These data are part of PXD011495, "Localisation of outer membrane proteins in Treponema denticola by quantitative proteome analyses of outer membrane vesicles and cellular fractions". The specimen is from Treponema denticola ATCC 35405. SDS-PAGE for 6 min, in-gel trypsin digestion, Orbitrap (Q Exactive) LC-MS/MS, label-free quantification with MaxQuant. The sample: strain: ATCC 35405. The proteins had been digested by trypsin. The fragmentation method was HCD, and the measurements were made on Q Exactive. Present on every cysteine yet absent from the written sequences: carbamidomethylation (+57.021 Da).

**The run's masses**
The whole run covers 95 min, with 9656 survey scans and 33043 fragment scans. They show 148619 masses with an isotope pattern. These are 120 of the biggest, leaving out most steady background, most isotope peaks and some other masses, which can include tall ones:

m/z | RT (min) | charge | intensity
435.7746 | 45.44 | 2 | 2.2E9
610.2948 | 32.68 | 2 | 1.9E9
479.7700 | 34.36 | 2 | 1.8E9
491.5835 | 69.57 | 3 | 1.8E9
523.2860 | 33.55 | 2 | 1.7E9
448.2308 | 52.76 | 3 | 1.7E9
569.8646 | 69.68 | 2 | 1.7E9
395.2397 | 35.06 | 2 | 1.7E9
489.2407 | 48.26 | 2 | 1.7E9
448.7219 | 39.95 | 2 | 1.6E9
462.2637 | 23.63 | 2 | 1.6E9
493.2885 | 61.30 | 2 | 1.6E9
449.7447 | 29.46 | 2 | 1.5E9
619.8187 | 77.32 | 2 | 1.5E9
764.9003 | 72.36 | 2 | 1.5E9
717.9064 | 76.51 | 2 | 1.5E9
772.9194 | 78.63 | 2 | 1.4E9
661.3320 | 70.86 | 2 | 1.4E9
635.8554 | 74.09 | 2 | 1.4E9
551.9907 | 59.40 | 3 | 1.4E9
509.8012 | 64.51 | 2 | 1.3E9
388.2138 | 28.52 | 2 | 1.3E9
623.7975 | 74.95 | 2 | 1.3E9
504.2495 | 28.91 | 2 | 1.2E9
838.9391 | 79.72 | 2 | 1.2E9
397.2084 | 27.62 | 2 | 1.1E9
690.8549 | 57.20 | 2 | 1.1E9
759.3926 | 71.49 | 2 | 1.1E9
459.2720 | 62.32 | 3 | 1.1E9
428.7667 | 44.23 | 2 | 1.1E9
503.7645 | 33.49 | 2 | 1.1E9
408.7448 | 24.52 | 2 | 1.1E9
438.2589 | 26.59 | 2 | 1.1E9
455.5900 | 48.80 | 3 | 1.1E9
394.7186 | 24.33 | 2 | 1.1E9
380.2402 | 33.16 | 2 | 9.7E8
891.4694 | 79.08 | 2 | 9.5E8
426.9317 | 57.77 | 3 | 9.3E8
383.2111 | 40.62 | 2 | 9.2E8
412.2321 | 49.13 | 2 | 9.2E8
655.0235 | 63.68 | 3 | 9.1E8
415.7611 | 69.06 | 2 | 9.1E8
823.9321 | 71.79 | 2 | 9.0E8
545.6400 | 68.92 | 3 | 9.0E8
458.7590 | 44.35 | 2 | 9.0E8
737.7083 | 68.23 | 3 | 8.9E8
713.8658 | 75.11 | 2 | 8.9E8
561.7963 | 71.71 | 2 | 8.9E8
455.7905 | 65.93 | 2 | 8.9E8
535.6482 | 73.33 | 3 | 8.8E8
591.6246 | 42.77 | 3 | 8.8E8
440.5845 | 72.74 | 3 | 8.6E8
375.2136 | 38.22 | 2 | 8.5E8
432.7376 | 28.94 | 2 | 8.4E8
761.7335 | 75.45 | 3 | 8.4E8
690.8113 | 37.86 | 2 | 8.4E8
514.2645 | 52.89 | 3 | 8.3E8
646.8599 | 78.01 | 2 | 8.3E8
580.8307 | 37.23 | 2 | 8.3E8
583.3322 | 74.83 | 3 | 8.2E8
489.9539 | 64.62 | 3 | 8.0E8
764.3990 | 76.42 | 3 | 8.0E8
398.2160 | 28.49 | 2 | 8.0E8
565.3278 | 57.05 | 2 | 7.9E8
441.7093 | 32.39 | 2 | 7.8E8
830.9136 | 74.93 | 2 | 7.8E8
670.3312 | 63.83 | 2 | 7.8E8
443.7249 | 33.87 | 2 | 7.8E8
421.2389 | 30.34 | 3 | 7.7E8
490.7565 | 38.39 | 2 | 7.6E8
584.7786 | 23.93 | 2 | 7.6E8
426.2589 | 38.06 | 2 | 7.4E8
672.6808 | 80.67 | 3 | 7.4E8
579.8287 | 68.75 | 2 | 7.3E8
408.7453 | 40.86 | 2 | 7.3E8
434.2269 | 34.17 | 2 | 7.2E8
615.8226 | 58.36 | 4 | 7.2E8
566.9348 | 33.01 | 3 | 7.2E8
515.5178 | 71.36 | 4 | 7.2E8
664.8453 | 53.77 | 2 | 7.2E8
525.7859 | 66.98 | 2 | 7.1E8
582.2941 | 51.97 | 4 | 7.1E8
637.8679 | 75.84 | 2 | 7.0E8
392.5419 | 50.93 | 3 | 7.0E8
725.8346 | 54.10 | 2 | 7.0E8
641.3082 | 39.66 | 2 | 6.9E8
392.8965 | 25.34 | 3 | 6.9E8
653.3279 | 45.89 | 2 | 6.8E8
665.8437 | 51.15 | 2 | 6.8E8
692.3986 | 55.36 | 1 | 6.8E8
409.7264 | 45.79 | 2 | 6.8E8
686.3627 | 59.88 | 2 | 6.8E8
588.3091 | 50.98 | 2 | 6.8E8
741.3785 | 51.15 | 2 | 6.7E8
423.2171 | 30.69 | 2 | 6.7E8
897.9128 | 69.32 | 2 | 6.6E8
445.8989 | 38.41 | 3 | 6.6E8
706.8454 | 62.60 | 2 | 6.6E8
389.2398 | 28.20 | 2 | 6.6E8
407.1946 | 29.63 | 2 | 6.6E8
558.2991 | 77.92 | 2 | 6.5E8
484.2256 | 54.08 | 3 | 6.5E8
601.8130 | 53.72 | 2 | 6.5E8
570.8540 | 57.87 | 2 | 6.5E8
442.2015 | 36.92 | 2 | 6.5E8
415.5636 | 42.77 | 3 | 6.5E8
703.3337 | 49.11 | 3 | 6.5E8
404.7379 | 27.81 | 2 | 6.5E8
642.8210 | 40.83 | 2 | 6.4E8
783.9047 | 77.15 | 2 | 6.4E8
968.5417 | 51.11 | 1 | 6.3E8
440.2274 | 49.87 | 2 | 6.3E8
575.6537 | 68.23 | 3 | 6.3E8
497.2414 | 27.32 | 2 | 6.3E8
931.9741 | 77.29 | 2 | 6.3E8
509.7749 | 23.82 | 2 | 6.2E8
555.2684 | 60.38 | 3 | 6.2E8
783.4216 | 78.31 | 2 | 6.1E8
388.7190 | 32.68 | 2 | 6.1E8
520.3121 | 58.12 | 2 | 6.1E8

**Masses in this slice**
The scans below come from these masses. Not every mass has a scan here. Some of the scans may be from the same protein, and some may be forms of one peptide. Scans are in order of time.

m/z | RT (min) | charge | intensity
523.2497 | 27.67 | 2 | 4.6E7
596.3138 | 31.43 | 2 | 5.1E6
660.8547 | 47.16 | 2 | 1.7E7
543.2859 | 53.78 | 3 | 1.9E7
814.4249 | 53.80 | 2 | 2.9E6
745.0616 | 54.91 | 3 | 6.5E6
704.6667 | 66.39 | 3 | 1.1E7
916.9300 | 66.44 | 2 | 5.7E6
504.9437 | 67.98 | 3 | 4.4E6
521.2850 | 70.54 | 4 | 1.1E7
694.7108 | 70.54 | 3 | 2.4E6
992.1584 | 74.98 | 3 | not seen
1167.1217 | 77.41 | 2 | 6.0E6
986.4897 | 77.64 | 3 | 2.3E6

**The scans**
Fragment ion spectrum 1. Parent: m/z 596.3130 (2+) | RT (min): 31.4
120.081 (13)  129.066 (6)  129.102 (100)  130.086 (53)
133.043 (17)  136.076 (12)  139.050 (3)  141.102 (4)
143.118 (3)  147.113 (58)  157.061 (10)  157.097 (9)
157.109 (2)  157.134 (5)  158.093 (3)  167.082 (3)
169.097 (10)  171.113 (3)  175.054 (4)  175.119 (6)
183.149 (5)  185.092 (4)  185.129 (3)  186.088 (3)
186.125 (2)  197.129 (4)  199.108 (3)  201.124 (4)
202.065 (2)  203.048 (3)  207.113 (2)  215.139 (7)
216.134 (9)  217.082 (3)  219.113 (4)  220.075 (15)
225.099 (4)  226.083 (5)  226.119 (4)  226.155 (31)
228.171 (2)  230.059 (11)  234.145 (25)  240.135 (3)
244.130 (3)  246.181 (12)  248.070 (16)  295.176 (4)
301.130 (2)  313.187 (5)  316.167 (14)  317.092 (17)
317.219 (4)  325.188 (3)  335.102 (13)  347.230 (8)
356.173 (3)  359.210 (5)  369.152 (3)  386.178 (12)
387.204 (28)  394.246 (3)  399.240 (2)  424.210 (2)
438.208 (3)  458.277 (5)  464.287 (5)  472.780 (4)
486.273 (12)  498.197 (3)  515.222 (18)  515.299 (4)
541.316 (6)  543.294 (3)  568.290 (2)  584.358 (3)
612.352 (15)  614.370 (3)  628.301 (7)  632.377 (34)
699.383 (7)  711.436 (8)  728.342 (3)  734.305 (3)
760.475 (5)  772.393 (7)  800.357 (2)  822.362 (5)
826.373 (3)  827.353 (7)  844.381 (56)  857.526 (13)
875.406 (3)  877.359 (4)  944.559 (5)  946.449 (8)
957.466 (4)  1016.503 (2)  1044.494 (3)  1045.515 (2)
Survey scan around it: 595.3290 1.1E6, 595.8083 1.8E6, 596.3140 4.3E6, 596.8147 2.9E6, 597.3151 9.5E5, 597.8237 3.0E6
Plausible peptides:
  RNDEITDLSK at M+1 (probable, 90%)
From: Methyl-accepting chemotaxis protein (TDE_0484, Q73QF9)
Fragment annotation: [(129.102, "y1-H2O"), (130.086, "y1-NH3"), (147.113, "y1"), (216.134, "y2-H2O"), (234.145, "y2"), (347.230, "y3"), (356.173, "b6-H2O(2+)"), (369.152, "b3-NH3"), (386.178, "b3"), (498.197, "b4-NH3"), (515.222, "b4"), (628.301, "b5"), (826.373, "b7-H2O"), (827.353, "b7-NH3"), (844.381, "b7"), (957.466, "b8"), (1016.503, "a9"), (1044.494, "b9")]

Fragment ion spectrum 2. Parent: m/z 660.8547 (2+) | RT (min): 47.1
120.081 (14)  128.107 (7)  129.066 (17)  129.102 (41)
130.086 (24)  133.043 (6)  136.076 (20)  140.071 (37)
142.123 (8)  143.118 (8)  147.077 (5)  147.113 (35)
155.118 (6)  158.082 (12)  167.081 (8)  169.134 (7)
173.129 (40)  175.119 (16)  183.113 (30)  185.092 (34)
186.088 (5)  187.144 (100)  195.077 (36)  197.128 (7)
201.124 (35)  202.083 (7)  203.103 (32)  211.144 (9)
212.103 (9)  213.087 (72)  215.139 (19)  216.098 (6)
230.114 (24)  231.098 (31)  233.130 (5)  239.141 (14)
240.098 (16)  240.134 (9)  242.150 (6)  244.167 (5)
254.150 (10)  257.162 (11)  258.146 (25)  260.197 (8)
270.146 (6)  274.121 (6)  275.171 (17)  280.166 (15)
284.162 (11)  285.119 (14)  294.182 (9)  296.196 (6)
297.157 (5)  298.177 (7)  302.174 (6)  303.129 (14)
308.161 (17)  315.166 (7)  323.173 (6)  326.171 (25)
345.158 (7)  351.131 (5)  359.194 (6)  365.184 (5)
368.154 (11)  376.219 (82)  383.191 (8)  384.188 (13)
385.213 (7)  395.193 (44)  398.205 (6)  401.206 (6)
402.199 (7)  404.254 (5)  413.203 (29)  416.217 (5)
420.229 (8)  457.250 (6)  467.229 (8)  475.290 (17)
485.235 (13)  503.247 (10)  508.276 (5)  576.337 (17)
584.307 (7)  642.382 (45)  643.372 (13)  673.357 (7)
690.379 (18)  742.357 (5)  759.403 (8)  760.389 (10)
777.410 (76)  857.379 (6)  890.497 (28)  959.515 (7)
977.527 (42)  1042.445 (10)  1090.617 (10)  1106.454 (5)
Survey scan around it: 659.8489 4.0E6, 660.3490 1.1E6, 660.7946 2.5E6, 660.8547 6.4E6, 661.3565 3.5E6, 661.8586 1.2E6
Plausible peptides:
  ETLSLSNTVTQK (secure, 99%)
From: Methyl-accepting chemotaxis protein (TDE_0484, Q73QF9)
Fragment annotation: [(129.102, "y1-H2O"), (130.086, "y1-NH3"), (147.113, "y1"), (203.103, "a2"), (213.087, "b2-H2O"), (231.098, "b2"), (257.162, "y2-H2O"), (258.146, "y2-NH3"), (275.171, "y2"), (284.162, "internal TLS-H2O"), (285.119, "internal SNT-H2O"), (297.157, "internal LSN-H2O"), (302.174, "internal TLS"), (303.129, "internal SNT"), (315.166, "internal LSN"), (326.171, "b3-H2O"), (359.194, "y3-NH3"), (376.219, "y3"), (402.199, "internal SLSN"), (413.203, "b4-H2O"), (416.217, "internal LSNT"), (475.290, "y4"), (576.337, "y5"), (673.357, "y6-NH3"), (690.379, "y6"), (759.403, "y7-H2O"), (760.389, "y7-NH3"), (777.410, "y7"), (890.497, "y8"), (959.515, "y9-H2O"), (977.527, "y9"), (1090.617, "y10")]

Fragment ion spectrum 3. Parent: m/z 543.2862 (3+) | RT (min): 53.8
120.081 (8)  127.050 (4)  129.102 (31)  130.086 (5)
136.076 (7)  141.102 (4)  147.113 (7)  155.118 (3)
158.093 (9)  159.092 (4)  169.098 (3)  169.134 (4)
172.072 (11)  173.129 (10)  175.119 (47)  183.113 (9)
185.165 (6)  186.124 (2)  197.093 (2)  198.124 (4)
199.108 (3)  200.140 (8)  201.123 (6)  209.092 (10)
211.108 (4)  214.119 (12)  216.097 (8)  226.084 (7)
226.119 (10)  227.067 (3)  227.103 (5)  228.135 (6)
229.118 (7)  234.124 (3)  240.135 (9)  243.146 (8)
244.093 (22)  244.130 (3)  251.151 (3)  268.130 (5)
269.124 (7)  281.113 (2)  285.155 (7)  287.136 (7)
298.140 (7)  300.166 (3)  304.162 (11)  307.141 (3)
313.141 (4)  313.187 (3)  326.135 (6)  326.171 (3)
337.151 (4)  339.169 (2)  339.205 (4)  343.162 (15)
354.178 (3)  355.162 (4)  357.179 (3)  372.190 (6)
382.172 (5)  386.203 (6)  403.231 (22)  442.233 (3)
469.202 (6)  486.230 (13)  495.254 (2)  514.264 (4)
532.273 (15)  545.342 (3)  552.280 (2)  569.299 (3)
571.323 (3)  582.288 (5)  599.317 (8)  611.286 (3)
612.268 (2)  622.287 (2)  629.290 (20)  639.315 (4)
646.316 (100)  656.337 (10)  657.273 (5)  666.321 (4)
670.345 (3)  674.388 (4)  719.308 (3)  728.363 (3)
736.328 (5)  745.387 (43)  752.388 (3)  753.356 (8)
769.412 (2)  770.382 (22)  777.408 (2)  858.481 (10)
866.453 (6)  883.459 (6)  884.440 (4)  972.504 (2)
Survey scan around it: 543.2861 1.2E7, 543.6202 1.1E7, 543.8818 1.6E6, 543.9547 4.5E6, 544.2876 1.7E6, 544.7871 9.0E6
Plausible peptides:
  NKENIGNLVNEVER (secure, 99%)
From: Methyl-accepting chemotaxis protein (TDE_0484, Q73QF9)
Fragment annotation: [(158.093, "y1-NH3"), (172.072, "internal GN"), (175.119, "y1"), (186.124, "internal VN-CO"), (200.140, "internal NI-CO"), (211.108, "internal EV-H2O"), (214.119, "internal VN"), (216.097, "internal EN-CO"), (226.084, "internal EN-H2O"), (226.119, "b2-NH3"), (228.135, "internal NI"), (229.118, "internal EV"), (243.146, "b2"), (244.093, "internal EN"), (285.155, "internal NIG"), (287.136, "y2-NH3"), (300.166, "b5(2+)"), (304.162, "y2"), (339.169, "internal ENI-H2O"), (343.162, "internal VNE"), (354.178, "b3-H2O"), (355.162, "b3-NH3"), (357.179, "internal ENI"), (372.190, "b3"), (386.203, "y3-NH3"), (403.231, "y3"), (442.233, "b8(2+)"), (469.202, "b4-NH3"), (486.230, "b4"), (514.264, "y4-H2O"), (532.273, "y4"), (571.323, "a5"), (582.288, "b5-NH3"), (599.317, "b5"), (629.290, "y5-NH3"), (639.315, "b6-NH3"), (646.316, "y5"), (656.337, "b6"), (728.363, "y6-NH3"), (745.387, "y6"), (753.356, "b7-NH3"), (770.382, "b7"), (858.481, "y7"), (883.459, "b8"), (972.504, "y8")]
Probably mixed in: SIKDPEVLAEELKR (3+), giving b2 201.123, y4 545.342, b6 670.345, y5 674.388, b7 769.412

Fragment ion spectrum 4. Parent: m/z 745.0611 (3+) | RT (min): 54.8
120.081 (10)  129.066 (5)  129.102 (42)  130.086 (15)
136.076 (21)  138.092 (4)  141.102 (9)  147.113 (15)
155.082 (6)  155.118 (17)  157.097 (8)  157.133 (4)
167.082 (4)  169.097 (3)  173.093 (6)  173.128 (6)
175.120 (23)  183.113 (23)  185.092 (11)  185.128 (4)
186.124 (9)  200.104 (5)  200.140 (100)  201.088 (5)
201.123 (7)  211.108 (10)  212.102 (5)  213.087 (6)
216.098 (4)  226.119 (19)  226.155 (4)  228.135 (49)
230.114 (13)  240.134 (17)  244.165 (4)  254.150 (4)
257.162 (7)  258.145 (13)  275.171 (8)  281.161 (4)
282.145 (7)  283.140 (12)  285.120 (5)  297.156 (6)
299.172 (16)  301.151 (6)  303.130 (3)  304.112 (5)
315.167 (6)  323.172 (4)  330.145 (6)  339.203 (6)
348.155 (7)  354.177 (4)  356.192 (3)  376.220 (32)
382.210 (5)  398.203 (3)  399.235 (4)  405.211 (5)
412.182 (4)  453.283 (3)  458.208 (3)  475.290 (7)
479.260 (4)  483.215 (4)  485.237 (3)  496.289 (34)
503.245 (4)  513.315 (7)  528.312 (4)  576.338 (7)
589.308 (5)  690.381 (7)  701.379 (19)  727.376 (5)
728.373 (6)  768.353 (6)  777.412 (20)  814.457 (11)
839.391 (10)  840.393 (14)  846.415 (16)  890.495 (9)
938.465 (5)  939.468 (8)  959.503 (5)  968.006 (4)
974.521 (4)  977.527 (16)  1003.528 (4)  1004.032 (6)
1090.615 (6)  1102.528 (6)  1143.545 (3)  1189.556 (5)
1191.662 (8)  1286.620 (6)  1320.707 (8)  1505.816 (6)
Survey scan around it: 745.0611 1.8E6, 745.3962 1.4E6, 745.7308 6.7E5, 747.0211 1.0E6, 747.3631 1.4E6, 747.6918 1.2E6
Against scan 2, the neutral mass is about 912.47 Da heavier. Recurring here: scan 2's y3, y4, y5, y6, y7, y8, y9 and y10.
Plausible peptides:
  NLAGATAEGKETLSLSNTVTQK (secure, 99%)
From: Methyl-accepting chemotaxis protein (TDE_0484, Q73QF9)
Fragment annotation: [(129.102, "y1-H2O"), (130.086, "y1-NH3"), (138.092, "y2(2+)"), (147.113, "y1"), (200.104, "internal AGA"), (200.140, "a2"), (211.108, "b2-NH3"), (212.102, "internal GAT-H2O"), (228.135, "b2"), (230.114, "internal GAT"), (257.162, "y2-H2O"), (258.145, "y2-NH3"), (275.171, "y2"), (281.161, "b3-H2O"), (282.145, "b3-NH3"), (285.120, "internal SNT-H2O"), (297.156, "internal EGK-H2O"), (299.172, "b3"), (301.151, "internal AGAT"), (303.130, "internal SNT"), (315.167, "internal EGK"), (356.192, "b4"), (376.220, "y3"), (475.290, "y4"), (576.338, "y5"), (690.381, "y6"), (768.353, "b9-NH3"), (777.412, "y7"), (890.495, "y8"), (968.006, "y19(2+)"), (977.527, "y9"), (1003.528, "y20(2+)"), (1004.032, "y20(2+) 13C"), (1090.615, "y10"), (1191.662, "y11"), (1320.707, "y12"), (1505.816, "y14")]

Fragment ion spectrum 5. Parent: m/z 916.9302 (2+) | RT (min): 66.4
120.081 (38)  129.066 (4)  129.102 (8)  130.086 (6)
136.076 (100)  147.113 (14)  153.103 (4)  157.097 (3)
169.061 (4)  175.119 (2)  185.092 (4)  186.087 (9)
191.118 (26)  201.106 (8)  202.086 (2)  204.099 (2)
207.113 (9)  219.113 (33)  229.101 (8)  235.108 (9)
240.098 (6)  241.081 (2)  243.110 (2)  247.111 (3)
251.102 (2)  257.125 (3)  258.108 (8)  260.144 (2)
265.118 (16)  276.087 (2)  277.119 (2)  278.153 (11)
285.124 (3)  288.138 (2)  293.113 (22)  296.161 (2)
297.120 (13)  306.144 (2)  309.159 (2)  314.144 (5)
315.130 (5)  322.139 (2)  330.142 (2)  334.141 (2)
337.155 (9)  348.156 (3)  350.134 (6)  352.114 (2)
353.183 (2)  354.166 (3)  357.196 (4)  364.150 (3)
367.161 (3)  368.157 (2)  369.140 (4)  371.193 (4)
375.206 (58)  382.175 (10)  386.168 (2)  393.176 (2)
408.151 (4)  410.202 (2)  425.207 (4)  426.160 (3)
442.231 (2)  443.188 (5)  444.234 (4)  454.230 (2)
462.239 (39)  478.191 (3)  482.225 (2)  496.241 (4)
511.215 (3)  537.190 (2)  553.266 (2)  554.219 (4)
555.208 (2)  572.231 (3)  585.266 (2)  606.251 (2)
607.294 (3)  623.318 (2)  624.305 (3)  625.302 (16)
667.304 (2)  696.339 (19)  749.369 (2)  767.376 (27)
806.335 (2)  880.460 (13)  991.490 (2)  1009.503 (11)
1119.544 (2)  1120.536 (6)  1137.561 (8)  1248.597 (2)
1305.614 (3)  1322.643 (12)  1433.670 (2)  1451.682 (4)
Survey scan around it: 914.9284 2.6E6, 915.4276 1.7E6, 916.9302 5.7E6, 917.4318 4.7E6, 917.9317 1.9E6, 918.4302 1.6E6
Plausible peptides:
  FAYEGQQEIAAYSPMK (secure, 99%)
From: Methyl-accepting chemotaxis protein (TDE_0484, Q73QF9)
Fragment annotation: [(120.081, "immonium F"), (129.102, "y1-H2O"), (130.086, "y1-NH3"), (136.076, "immonium Y"), (147.113, "y1"), (157.097, "internal SP-CO"), (185.092, "internal SP"), (186.087, "internal GQ"), (191.118, "a2"), (201.106, "internal PM-CO"), (207.113, "internal AY-CO"), (219.113, "b2"), (229.101, "internal PM"), (235.108, "internal AY"), (240.098, "internal QE-H2O"), (251.102, "internal YS"), (257.125, "internal QQ"), (258.108, "internal QE"), (260.144, "y2-H2O"), (265.118, "internal YE-CO"), (278.153, "y2"), (293.113, "internal YE"), (297.120, "internal EGQ-H2O"), (306.144, "internal AAY"), (314.144, "internal GQQ"), (315.130, "internal EGQ"), (322.139, "internal AYS"), (330.142, "internal YSP-H2O"), (348.156, "internal YSP"), (350.134, "internal YEG"), (353.183, "internal QEI-H2O"), (357.196, "y3-H2O"), (364.150, "internal AYE"), (368.157, "internal QQE-H2O"), (371.193, "internal QEI"), (375.206, "y3"), (382.175, "b3"), (386.168, "internal QQE"), (393.176, "internal AAYS"), (442.231, "internal QEIA"), (443.188, "internal EGQQ"), (462.239, "y4"), (478.191, "internal YEGQ"), (511.215, "b4"), (607.294, "y5-H2O"), (624.305, "y11-H2O(2+)"), (625.302, "y5"), (696.339, "y6"), (749.369, "y7-H2O"), (767.376, "y7"), (880.460, "y8"), (991.490, "y9-H2O"), (1009.503, "y9"), (1119.544, "y10-H2O"), (1120.536, "y10-NH3"), (1137.561, "y10"), (1248.597, "y11-NH3"), (1305.614, "y12-NH3"), (1322.643, "y12"), (1433.670, "y13-H2O"), (1451.682, "y13")]

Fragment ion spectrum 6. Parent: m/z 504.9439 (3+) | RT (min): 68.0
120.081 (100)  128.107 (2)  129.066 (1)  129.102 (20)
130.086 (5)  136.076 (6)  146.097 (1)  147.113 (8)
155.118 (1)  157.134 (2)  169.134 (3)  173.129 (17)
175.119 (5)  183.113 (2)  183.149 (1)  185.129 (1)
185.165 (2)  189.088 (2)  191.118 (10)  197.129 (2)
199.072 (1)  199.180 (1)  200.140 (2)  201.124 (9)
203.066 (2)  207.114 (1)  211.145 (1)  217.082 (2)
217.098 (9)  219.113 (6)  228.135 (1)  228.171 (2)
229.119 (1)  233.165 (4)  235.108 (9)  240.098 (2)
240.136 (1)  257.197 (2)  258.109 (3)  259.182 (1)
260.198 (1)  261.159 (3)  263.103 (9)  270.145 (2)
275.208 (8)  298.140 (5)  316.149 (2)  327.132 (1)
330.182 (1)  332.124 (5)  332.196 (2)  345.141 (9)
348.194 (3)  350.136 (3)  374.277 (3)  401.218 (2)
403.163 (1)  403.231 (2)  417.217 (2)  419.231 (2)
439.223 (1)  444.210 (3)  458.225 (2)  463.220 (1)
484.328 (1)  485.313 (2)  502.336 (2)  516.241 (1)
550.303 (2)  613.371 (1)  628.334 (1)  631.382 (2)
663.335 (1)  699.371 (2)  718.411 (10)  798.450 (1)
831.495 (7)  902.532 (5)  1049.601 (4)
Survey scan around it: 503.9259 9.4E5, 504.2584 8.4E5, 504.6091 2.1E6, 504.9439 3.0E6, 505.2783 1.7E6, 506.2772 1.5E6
Plausible peptides:
  FDSIFALSEQVKK at M+1 (secure, 99%)
From: Methyl-accepting chemotaxis protein (TDE_0484, Q73QF9)
Fragment annotation: [(120.081, "immonium F"), (129.102, "y1-H2O"), (130.086, "y1-NH3"), (147.113, "y1"), (157.134, "internal AL-CO"), (173.129, "internal SI-CO"), (183.113, "internal SI-H2O"), (185.129, "internal AL"), (189.088, "internal SE-CO"), (191.118, "internal FA-CO"), (199.072, "internal SE-H2O"), (200.140, "internal QV-CO"), (201.124, "internal SI"), (203.066, "internal DS"), (217.082, "internal SE"), (219.113, "internal FA"), (228.135, "internal QV"), (228.171, "internal VK"), (233.165, "internal IF-CO"), (235.108, "a2"), (240.098, "internal EQ-H2O"), (257.197, "y2-H2O"), (258.109, "internal EQ"), (261.159, "internal IF"), (263.103, "b2"), (275.208, "y2"), (298.140, "internal DSI-H2O"), (316.149, "internal DSI"), (327.132, "internal SEQ-H2O"), (330.182, "internal SIF-H2O"), (332.124, "b3-H2O"), (332.196, "internal IFA"), (345.141, "internal SEQ"), (348.194, "internal SIF"), (350.136, "b3"), (374.277, "y3"), (419.231, "internal SIFA"), (444.210, "internal SEQV"), (458.225, "internal LSEQ"), (463.220, "b4"), (484.328, "y4-H2O"), (485.313, "y4-NH3"), (502.336, "y4"), (613.371, "y5-H2O"), (631.382, "y5"), (718.411, "y6"), (831.495, "y7"), (902.532, "y8"), (1049.601, "y9")]

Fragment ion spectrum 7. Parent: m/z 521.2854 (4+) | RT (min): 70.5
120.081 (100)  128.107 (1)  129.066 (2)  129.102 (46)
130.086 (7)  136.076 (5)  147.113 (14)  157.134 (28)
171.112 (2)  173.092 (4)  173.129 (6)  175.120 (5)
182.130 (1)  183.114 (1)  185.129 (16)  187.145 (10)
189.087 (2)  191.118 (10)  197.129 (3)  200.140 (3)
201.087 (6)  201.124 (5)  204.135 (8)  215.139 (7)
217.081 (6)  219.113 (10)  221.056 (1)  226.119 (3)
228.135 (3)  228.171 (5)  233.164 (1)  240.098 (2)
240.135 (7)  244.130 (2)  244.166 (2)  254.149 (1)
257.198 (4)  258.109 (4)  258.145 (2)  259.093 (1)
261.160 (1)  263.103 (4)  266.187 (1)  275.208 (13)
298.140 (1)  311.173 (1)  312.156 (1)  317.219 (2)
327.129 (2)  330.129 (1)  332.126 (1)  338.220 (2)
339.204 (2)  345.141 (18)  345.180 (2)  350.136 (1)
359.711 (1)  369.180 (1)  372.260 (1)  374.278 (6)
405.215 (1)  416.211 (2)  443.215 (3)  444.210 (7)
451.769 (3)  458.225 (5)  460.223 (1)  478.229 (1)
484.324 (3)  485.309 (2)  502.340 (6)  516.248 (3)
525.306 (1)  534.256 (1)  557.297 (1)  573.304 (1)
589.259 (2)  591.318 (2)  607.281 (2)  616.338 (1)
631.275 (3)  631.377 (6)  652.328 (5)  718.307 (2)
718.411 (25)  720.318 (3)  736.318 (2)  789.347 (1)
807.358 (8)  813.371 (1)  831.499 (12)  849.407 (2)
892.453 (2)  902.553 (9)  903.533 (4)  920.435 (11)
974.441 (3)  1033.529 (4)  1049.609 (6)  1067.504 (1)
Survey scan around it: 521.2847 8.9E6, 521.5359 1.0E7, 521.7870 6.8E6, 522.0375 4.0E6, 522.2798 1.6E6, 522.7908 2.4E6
Plausible peptides:
  LAEEKFDSIFALSEQVKK (secure, 99%)
From: Methyl-accepting chemotaxis protein (TDE_0484, Q73QF9)
Fragment annotation: [(120.081, "immonium F"), (129.102, "y1-H2O"), (130.086, "y1-NH3"), (147.113, "y1"), (157.134, "a2"), (173.092, "internal AE-CO"), (173.129, "internal SI-CO"), (183.114, "internal SI-H2O"), (185.129, "b2"), (189.087, "internal SE-CO"), (191.118, "internal FA-CO"), (200.140, "internal QV-CO"), (201.087, "internal AE"), (201.124, "internal SI"), (217.081, "internal SE"), (219.113, "internal FA"), (228.135, "internal QV"), (228.171, "internal VK"), (233.164, "internal IF-CO"), (240.098, "internal EQ-H2O"), (240.135, "internal EK-H2O"), (257.198, "y2-H2O"), (258.109, "internal EQ"), (258.145, "internal EK"), (259.093, "internal EE"), (261.160, "internal IF"), (263.103, "internal FD"), (275.208, "y2"), (327.129, "internal SEQ-H2O"), (330.129, "internal AEE"), (332.126, "internal FDS-H2O"), (345.141, "internal SEQ"), (350.136, "internal FDS"), (359.711, "y6(2+)"), (374.278, "y3"), (405.215, "internal EKF"), (443.215, "b4"), (444.210, "internal SEQV"), (451.769, "y8(2+)"), (458.225, "internal AEEK"), (478.229, "internal KFDS"), (484.324, "y4-H2O"), (485.309, "y4-NH3"), (502.340, "y4"), (525.306, "y9(2+)"), (534.256, "internal EEKF"), (631.377, "y5"), (718.411, "y6"), (831.499, "y7"), (920.435, "b8"), (1033.529, "b9"), (1049.609, "y9")]

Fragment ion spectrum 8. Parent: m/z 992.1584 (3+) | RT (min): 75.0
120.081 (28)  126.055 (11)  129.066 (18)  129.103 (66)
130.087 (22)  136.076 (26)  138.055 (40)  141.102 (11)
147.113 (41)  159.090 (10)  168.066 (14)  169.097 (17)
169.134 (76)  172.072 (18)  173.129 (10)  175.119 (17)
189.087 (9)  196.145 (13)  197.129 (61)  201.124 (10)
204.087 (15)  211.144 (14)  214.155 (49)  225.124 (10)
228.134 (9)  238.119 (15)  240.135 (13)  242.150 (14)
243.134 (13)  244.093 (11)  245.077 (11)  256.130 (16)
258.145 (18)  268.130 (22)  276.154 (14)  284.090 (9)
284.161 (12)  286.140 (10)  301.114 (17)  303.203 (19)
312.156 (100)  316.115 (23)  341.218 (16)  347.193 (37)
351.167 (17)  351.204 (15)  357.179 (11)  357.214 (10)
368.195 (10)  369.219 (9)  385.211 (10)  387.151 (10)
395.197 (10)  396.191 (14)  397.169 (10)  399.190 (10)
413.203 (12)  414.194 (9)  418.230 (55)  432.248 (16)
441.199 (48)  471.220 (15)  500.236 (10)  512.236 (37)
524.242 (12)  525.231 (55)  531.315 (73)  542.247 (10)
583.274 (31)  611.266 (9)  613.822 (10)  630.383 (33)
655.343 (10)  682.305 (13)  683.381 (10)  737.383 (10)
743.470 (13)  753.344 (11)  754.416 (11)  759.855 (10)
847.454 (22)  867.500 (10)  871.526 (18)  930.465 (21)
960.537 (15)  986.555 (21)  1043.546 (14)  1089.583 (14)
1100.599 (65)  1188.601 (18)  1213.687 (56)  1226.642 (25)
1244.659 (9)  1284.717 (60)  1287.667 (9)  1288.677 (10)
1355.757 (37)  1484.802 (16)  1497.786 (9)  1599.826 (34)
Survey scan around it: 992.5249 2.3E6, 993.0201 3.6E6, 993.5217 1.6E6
Plausible peptides:
  QIGNELASNM[Oxidation]TETASAIHQ[Deamidated]ISTNIEGVK at M+1 (probable, 90%)
From: Methyl-accepting chemotaxis protein (TDE_0484, Q73QF9)
Fragment annotation: [(129.103, "y1-H2O"), (130.087, "y1-NH3"), (147.113, "y1"), (214.155, "a2"), (225.124, "b2-NH3"), (242.150, "b2"), (303.203, "y3"), (396.191, "b4-NH3"), (432.248, "y4"), (524.242, "b5-H2O"), (525.231, "b5-NH3"), (613.822, "y11(2+)"), (655.343, "b6"), (847.454, "y8"), (960.537, "y9"), (1089.583, "y10"), (1226.642, "y11"), (1497.786, "y14")]

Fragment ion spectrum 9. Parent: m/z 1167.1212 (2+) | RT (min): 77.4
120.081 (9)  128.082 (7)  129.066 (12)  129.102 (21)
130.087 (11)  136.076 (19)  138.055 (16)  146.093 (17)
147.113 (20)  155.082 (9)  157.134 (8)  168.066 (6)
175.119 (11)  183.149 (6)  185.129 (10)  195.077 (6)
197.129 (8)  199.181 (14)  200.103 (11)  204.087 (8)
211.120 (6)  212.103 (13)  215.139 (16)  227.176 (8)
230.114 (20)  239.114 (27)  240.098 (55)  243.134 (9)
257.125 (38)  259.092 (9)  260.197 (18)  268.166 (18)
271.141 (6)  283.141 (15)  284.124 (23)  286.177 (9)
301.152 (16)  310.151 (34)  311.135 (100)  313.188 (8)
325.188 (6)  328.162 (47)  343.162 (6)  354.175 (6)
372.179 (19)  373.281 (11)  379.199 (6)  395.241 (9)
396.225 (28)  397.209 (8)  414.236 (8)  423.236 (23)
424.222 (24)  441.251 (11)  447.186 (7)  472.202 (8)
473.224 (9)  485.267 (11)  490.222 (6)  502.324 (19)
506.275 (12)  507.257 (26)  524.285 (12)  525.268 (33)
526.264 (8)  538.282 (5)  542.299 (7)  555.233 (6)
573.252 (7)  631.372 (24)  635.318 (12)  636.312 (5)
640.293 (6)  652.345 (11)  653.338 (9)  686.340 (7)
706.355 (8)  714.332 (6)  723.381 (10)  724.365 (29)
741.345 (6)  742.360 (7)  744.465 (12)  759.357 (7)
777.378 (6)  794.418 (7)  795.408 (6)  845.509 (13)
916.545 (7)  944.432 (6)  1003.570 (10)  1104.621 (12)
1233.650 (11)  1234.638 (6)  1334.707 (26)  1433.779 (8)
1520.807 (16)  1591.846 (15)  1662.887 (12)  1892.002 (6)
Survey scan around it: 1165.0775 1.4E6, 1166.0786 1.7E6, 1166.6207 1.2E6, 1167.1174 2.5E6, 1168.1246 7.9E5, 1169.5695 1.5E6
Plausible peptides:
  QQALTQAASVTETSATIEQ[Deamidated]IIK at M+1 (probable, 90%)
From: Methyl-accepting chemotaxis protein (TDE_0484, Q73QF9)
Fragment annotation: [(129.102, "y1-H2O"), (130.087, "y1-NH3"), (147.113, "y1"), (157.134, "internal AL-CO"), (185.129, "internal AL"), (197.129, "internal LT-H2O"), (199.181, "internal II-CO"), (200.103, "internal QA"), (212.103, "internal TQ-H2O"), (215.139, "internal LT"), (227.176, "internal II"), (230.114, "internal TQ"), (239.114, "b2-H2O"), (240.098, "b2-NH3"), (243.134, "internal IE"), (257.125, "b2"), (259.092, "internal EQ[Deamidated]"), (260.197, "y2"), (268.166, "internal ALT-H2O"), (271.141, "internal QAA"), (283.141, "internal TQA-H2O"), (286.177, "internal ALT"), (301.152, "internal TQA"), (310.151, "b3-H2O"), (311.135, "b3-NH3"), (313.188, "internal QAL"), (328.162, "b3"), (372.179, "internal IEQ[Deamidated]"), (373.281, "y3"), (414.236, "internal QALT"), (423.236, "b4-H2O"), (424.222, "b4-NH3"), (441.251, "b4"), (473.224, "internal TIEQ[Deamidated]"), (502.324, "y4"), (524.285, "b5-H2O"), (525.268, "b5-NH3"), (542.299, "b5"), (631.372, "y5"), (652.345, "b6-H2O"), (653.338, "b6-NH3"), (723.381, "b7-H2O"), (724.365, "b7-NH3"), (744.465, "y6"), (794.418, "b8-H2O"), (795.408, "b8-NH3"), (845.509, "y7"), (916.545, "y8"), (1003.570, "y9"), (1104.621, "y10"), (1233.650, "y11"), (1334.707, "y12"), (1433.779, "y13"), (1520.807, "y14"), (1591.846, "y15"), (1662.887, "y16"), (1892.002, "y18")]

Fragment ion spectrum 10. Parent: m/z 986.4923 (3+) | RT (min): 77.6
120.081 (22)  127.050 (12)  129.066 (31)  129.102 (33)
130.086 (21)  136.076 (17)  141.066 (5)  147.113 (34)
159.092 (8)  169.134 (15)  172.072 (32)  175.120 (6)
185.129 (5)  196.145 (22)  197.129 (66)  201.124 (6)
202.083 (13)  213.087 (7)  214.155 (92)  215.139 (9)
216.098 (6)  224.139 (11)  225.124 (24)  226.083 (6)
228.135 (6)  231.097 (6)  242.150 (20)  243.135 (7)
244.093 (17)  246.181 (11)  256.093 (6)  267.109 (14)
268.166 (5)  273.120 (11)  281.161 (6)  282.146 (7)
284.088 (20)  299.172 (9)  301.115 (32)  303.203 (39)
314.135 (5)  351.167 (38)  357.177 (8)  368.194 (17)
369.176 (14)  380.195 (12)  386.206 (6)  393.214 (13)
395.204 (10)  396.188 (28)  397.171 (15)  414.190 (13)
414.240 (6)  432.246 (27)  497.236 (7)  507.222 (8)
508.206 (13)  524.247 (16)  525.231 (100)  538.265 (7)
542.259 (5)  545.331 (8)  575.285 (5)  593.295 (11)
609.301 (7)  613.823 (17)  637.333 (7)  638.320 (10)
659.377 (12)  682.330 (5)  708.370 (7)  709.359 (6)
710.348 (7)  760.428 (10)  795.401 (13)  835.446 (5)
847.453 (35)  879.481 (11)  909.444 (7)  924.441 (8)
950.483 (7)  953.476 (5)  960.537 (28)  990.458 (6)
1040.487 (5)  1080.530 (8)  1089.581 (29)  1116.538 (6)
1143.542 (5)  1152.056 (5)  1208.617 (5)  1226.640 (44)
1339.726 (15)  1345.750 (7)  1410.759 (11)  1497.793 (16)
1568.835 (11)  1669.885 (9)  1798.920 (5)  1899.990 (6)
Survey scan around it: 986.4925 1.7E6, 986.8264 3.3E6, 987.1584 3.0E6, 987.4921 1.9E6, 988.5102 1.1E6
Plausible peptides:
  QIGNELASNMTETASAIHQ[Deamidated]ISTNIEGVK (secure, 99%)
From: Methyl-accepting chemotaxis protein (TDE_0484, Q73QF9)
Fragment annotation: [(129.102, "y1-H2O"), (130.086, "y1-NH3"), (147.113, "y1"), (172.072, "internal GN"), (185.129, "internal LA"), (201.124, "internal IS"), (202.083, "internal SN"), (213.087, "internal TE-H2O"), (214.155, "a2"), (215.139, "internal EL-CO"), (216.098, "internal TN"), (224.139, "b2-H2O"), (225.124, "b2-NH3"), (226.083, "internal NE-H2O"), (228.135, "internal NI"), (231.097, "internal TE"), (242.150, "b2"), (243.135, "internal EL"), (244.093, "internal NE"), (246.181, "y2"), (267.109, "internal HQ[Deamidated]"), (273.120, "internal ASN"), (281.161, "b3-H2O"), (282.146, "b3-NH3"), (299.172, "b3"), (301.115, "internal GNE"), (303.203, "y3"), (357.177, "internal NEL"), (380.195, "internal IHQ[Deamidated]"), (386.206, "internal LASN"), (395.204, "b4-H2O"), (396.188, "b4-NH3"), (414.240, "y4-H2O"), (432.246, "y4"), (524.247, "b5-H2O"), (525.231, "b5-NH3"), (542.259, "b5"), (545.331, "y5"), (613.823, "y11(2+)"), (637.333, "b6-H2O"), (638.320, "b6-NH3"), (659.377, "y6"), (708.370, "b7-H2O"), (709.359, "b7-NH3"), (760.428, "y7"), (795.401, "b8-H2O"), (835.446, "y16(2+)"), (847.453, "y8"), (909.444, "b9-H2O"), (950.483, "y18(2+)"), (960.537, "y9"), (990.458, "b19-H2O(2+)"), (1040.487, "b10-H2O"), (1089.581, "y10"), (1116.538, "y21(2+)"), (1143.542, "y22-NH3(2+)"), (1152.056, "y22(2+)"), (1208.617, "y23(2+)"), (1226.640, "y11"), (1339.726, "y12"), (1410.759, "y13"), (1497.793, "y14"), (1568.835, "y15"), (1669.885, "y16"), (1798.920, "y17"), (1899.990, "y18")]

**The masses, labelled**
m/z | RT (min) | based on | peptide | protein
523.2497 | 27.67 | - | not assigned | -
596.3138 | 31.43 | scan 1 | RNDEITDLSK at M+1 | Methyl-accepting chemotaxis protein (Q73QF9)
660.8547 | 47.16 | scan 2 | ETLSLSNTVTQK | Methyl-accepting chemotaxis protein (Q73QF9)
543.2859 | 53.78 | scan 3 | NKENIGNLVNEVER | Methyl-accepting chemotaxis protein (Q73QF9)
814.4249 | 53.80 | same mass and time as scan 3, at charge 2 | NKENIGNLVNEVER | Methyl-accepting chemotaxis protein (Q73QF9)
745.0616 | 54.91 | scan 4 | NLAGATAEGKETLSLSNTVTQK | Methyl-accepting chemotaxis protein (Q73QF9)
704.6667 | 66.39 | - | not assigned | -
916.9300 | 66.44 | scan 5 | FAYEGQQEIAAYSPMK | Methyl-accepting chemotaxis protein (Q73QF9)
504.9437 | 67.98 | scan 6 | FDSIFALSEQVKK at M+1 | Methyl-accepting chemotaxis protein (Q73QF9)
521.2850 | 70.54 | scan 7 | LAEEKFDSIFALSEQVKK | Methyl-accepting chemotaxis protein (Q73QF9)
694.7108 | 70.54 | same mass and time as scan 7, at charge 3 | LAEEKFDSIFALSEQVKK | Methyl-accepting chemotaxis protein (Q73QF9)
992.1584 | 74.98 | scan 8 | QIGNELASNM[Oxidation]TETASAIHQ[Deamidated]ISTNIEGVK at M+1 | Methyl-accepting chemotaxis protein (Q73QF9)
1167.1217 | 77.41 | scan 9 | QQALTQAASVTETSATIEQ[Deamidated]IIK at M+1 | Methyl-accepting chemotaxis protein (Q73QF9)
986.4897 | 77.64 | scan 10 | QIGNELASNMTETASAIHQ[Deamidated]ISTNIEGVK | Methyl-accepting chemotaxis protein (Q73QF9)

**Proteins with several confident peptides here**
- Scans 1, 2, 3, 4, 5, 6, 7, 8, 9 and 10: 9 peptides of Methyl-accepting chemotaxis protein (TDE_0484, Q73QF9). These scans cover residues 258-273, 350-359, 384-433, 479-500, 584-601 and 690-703 of its 706 residues.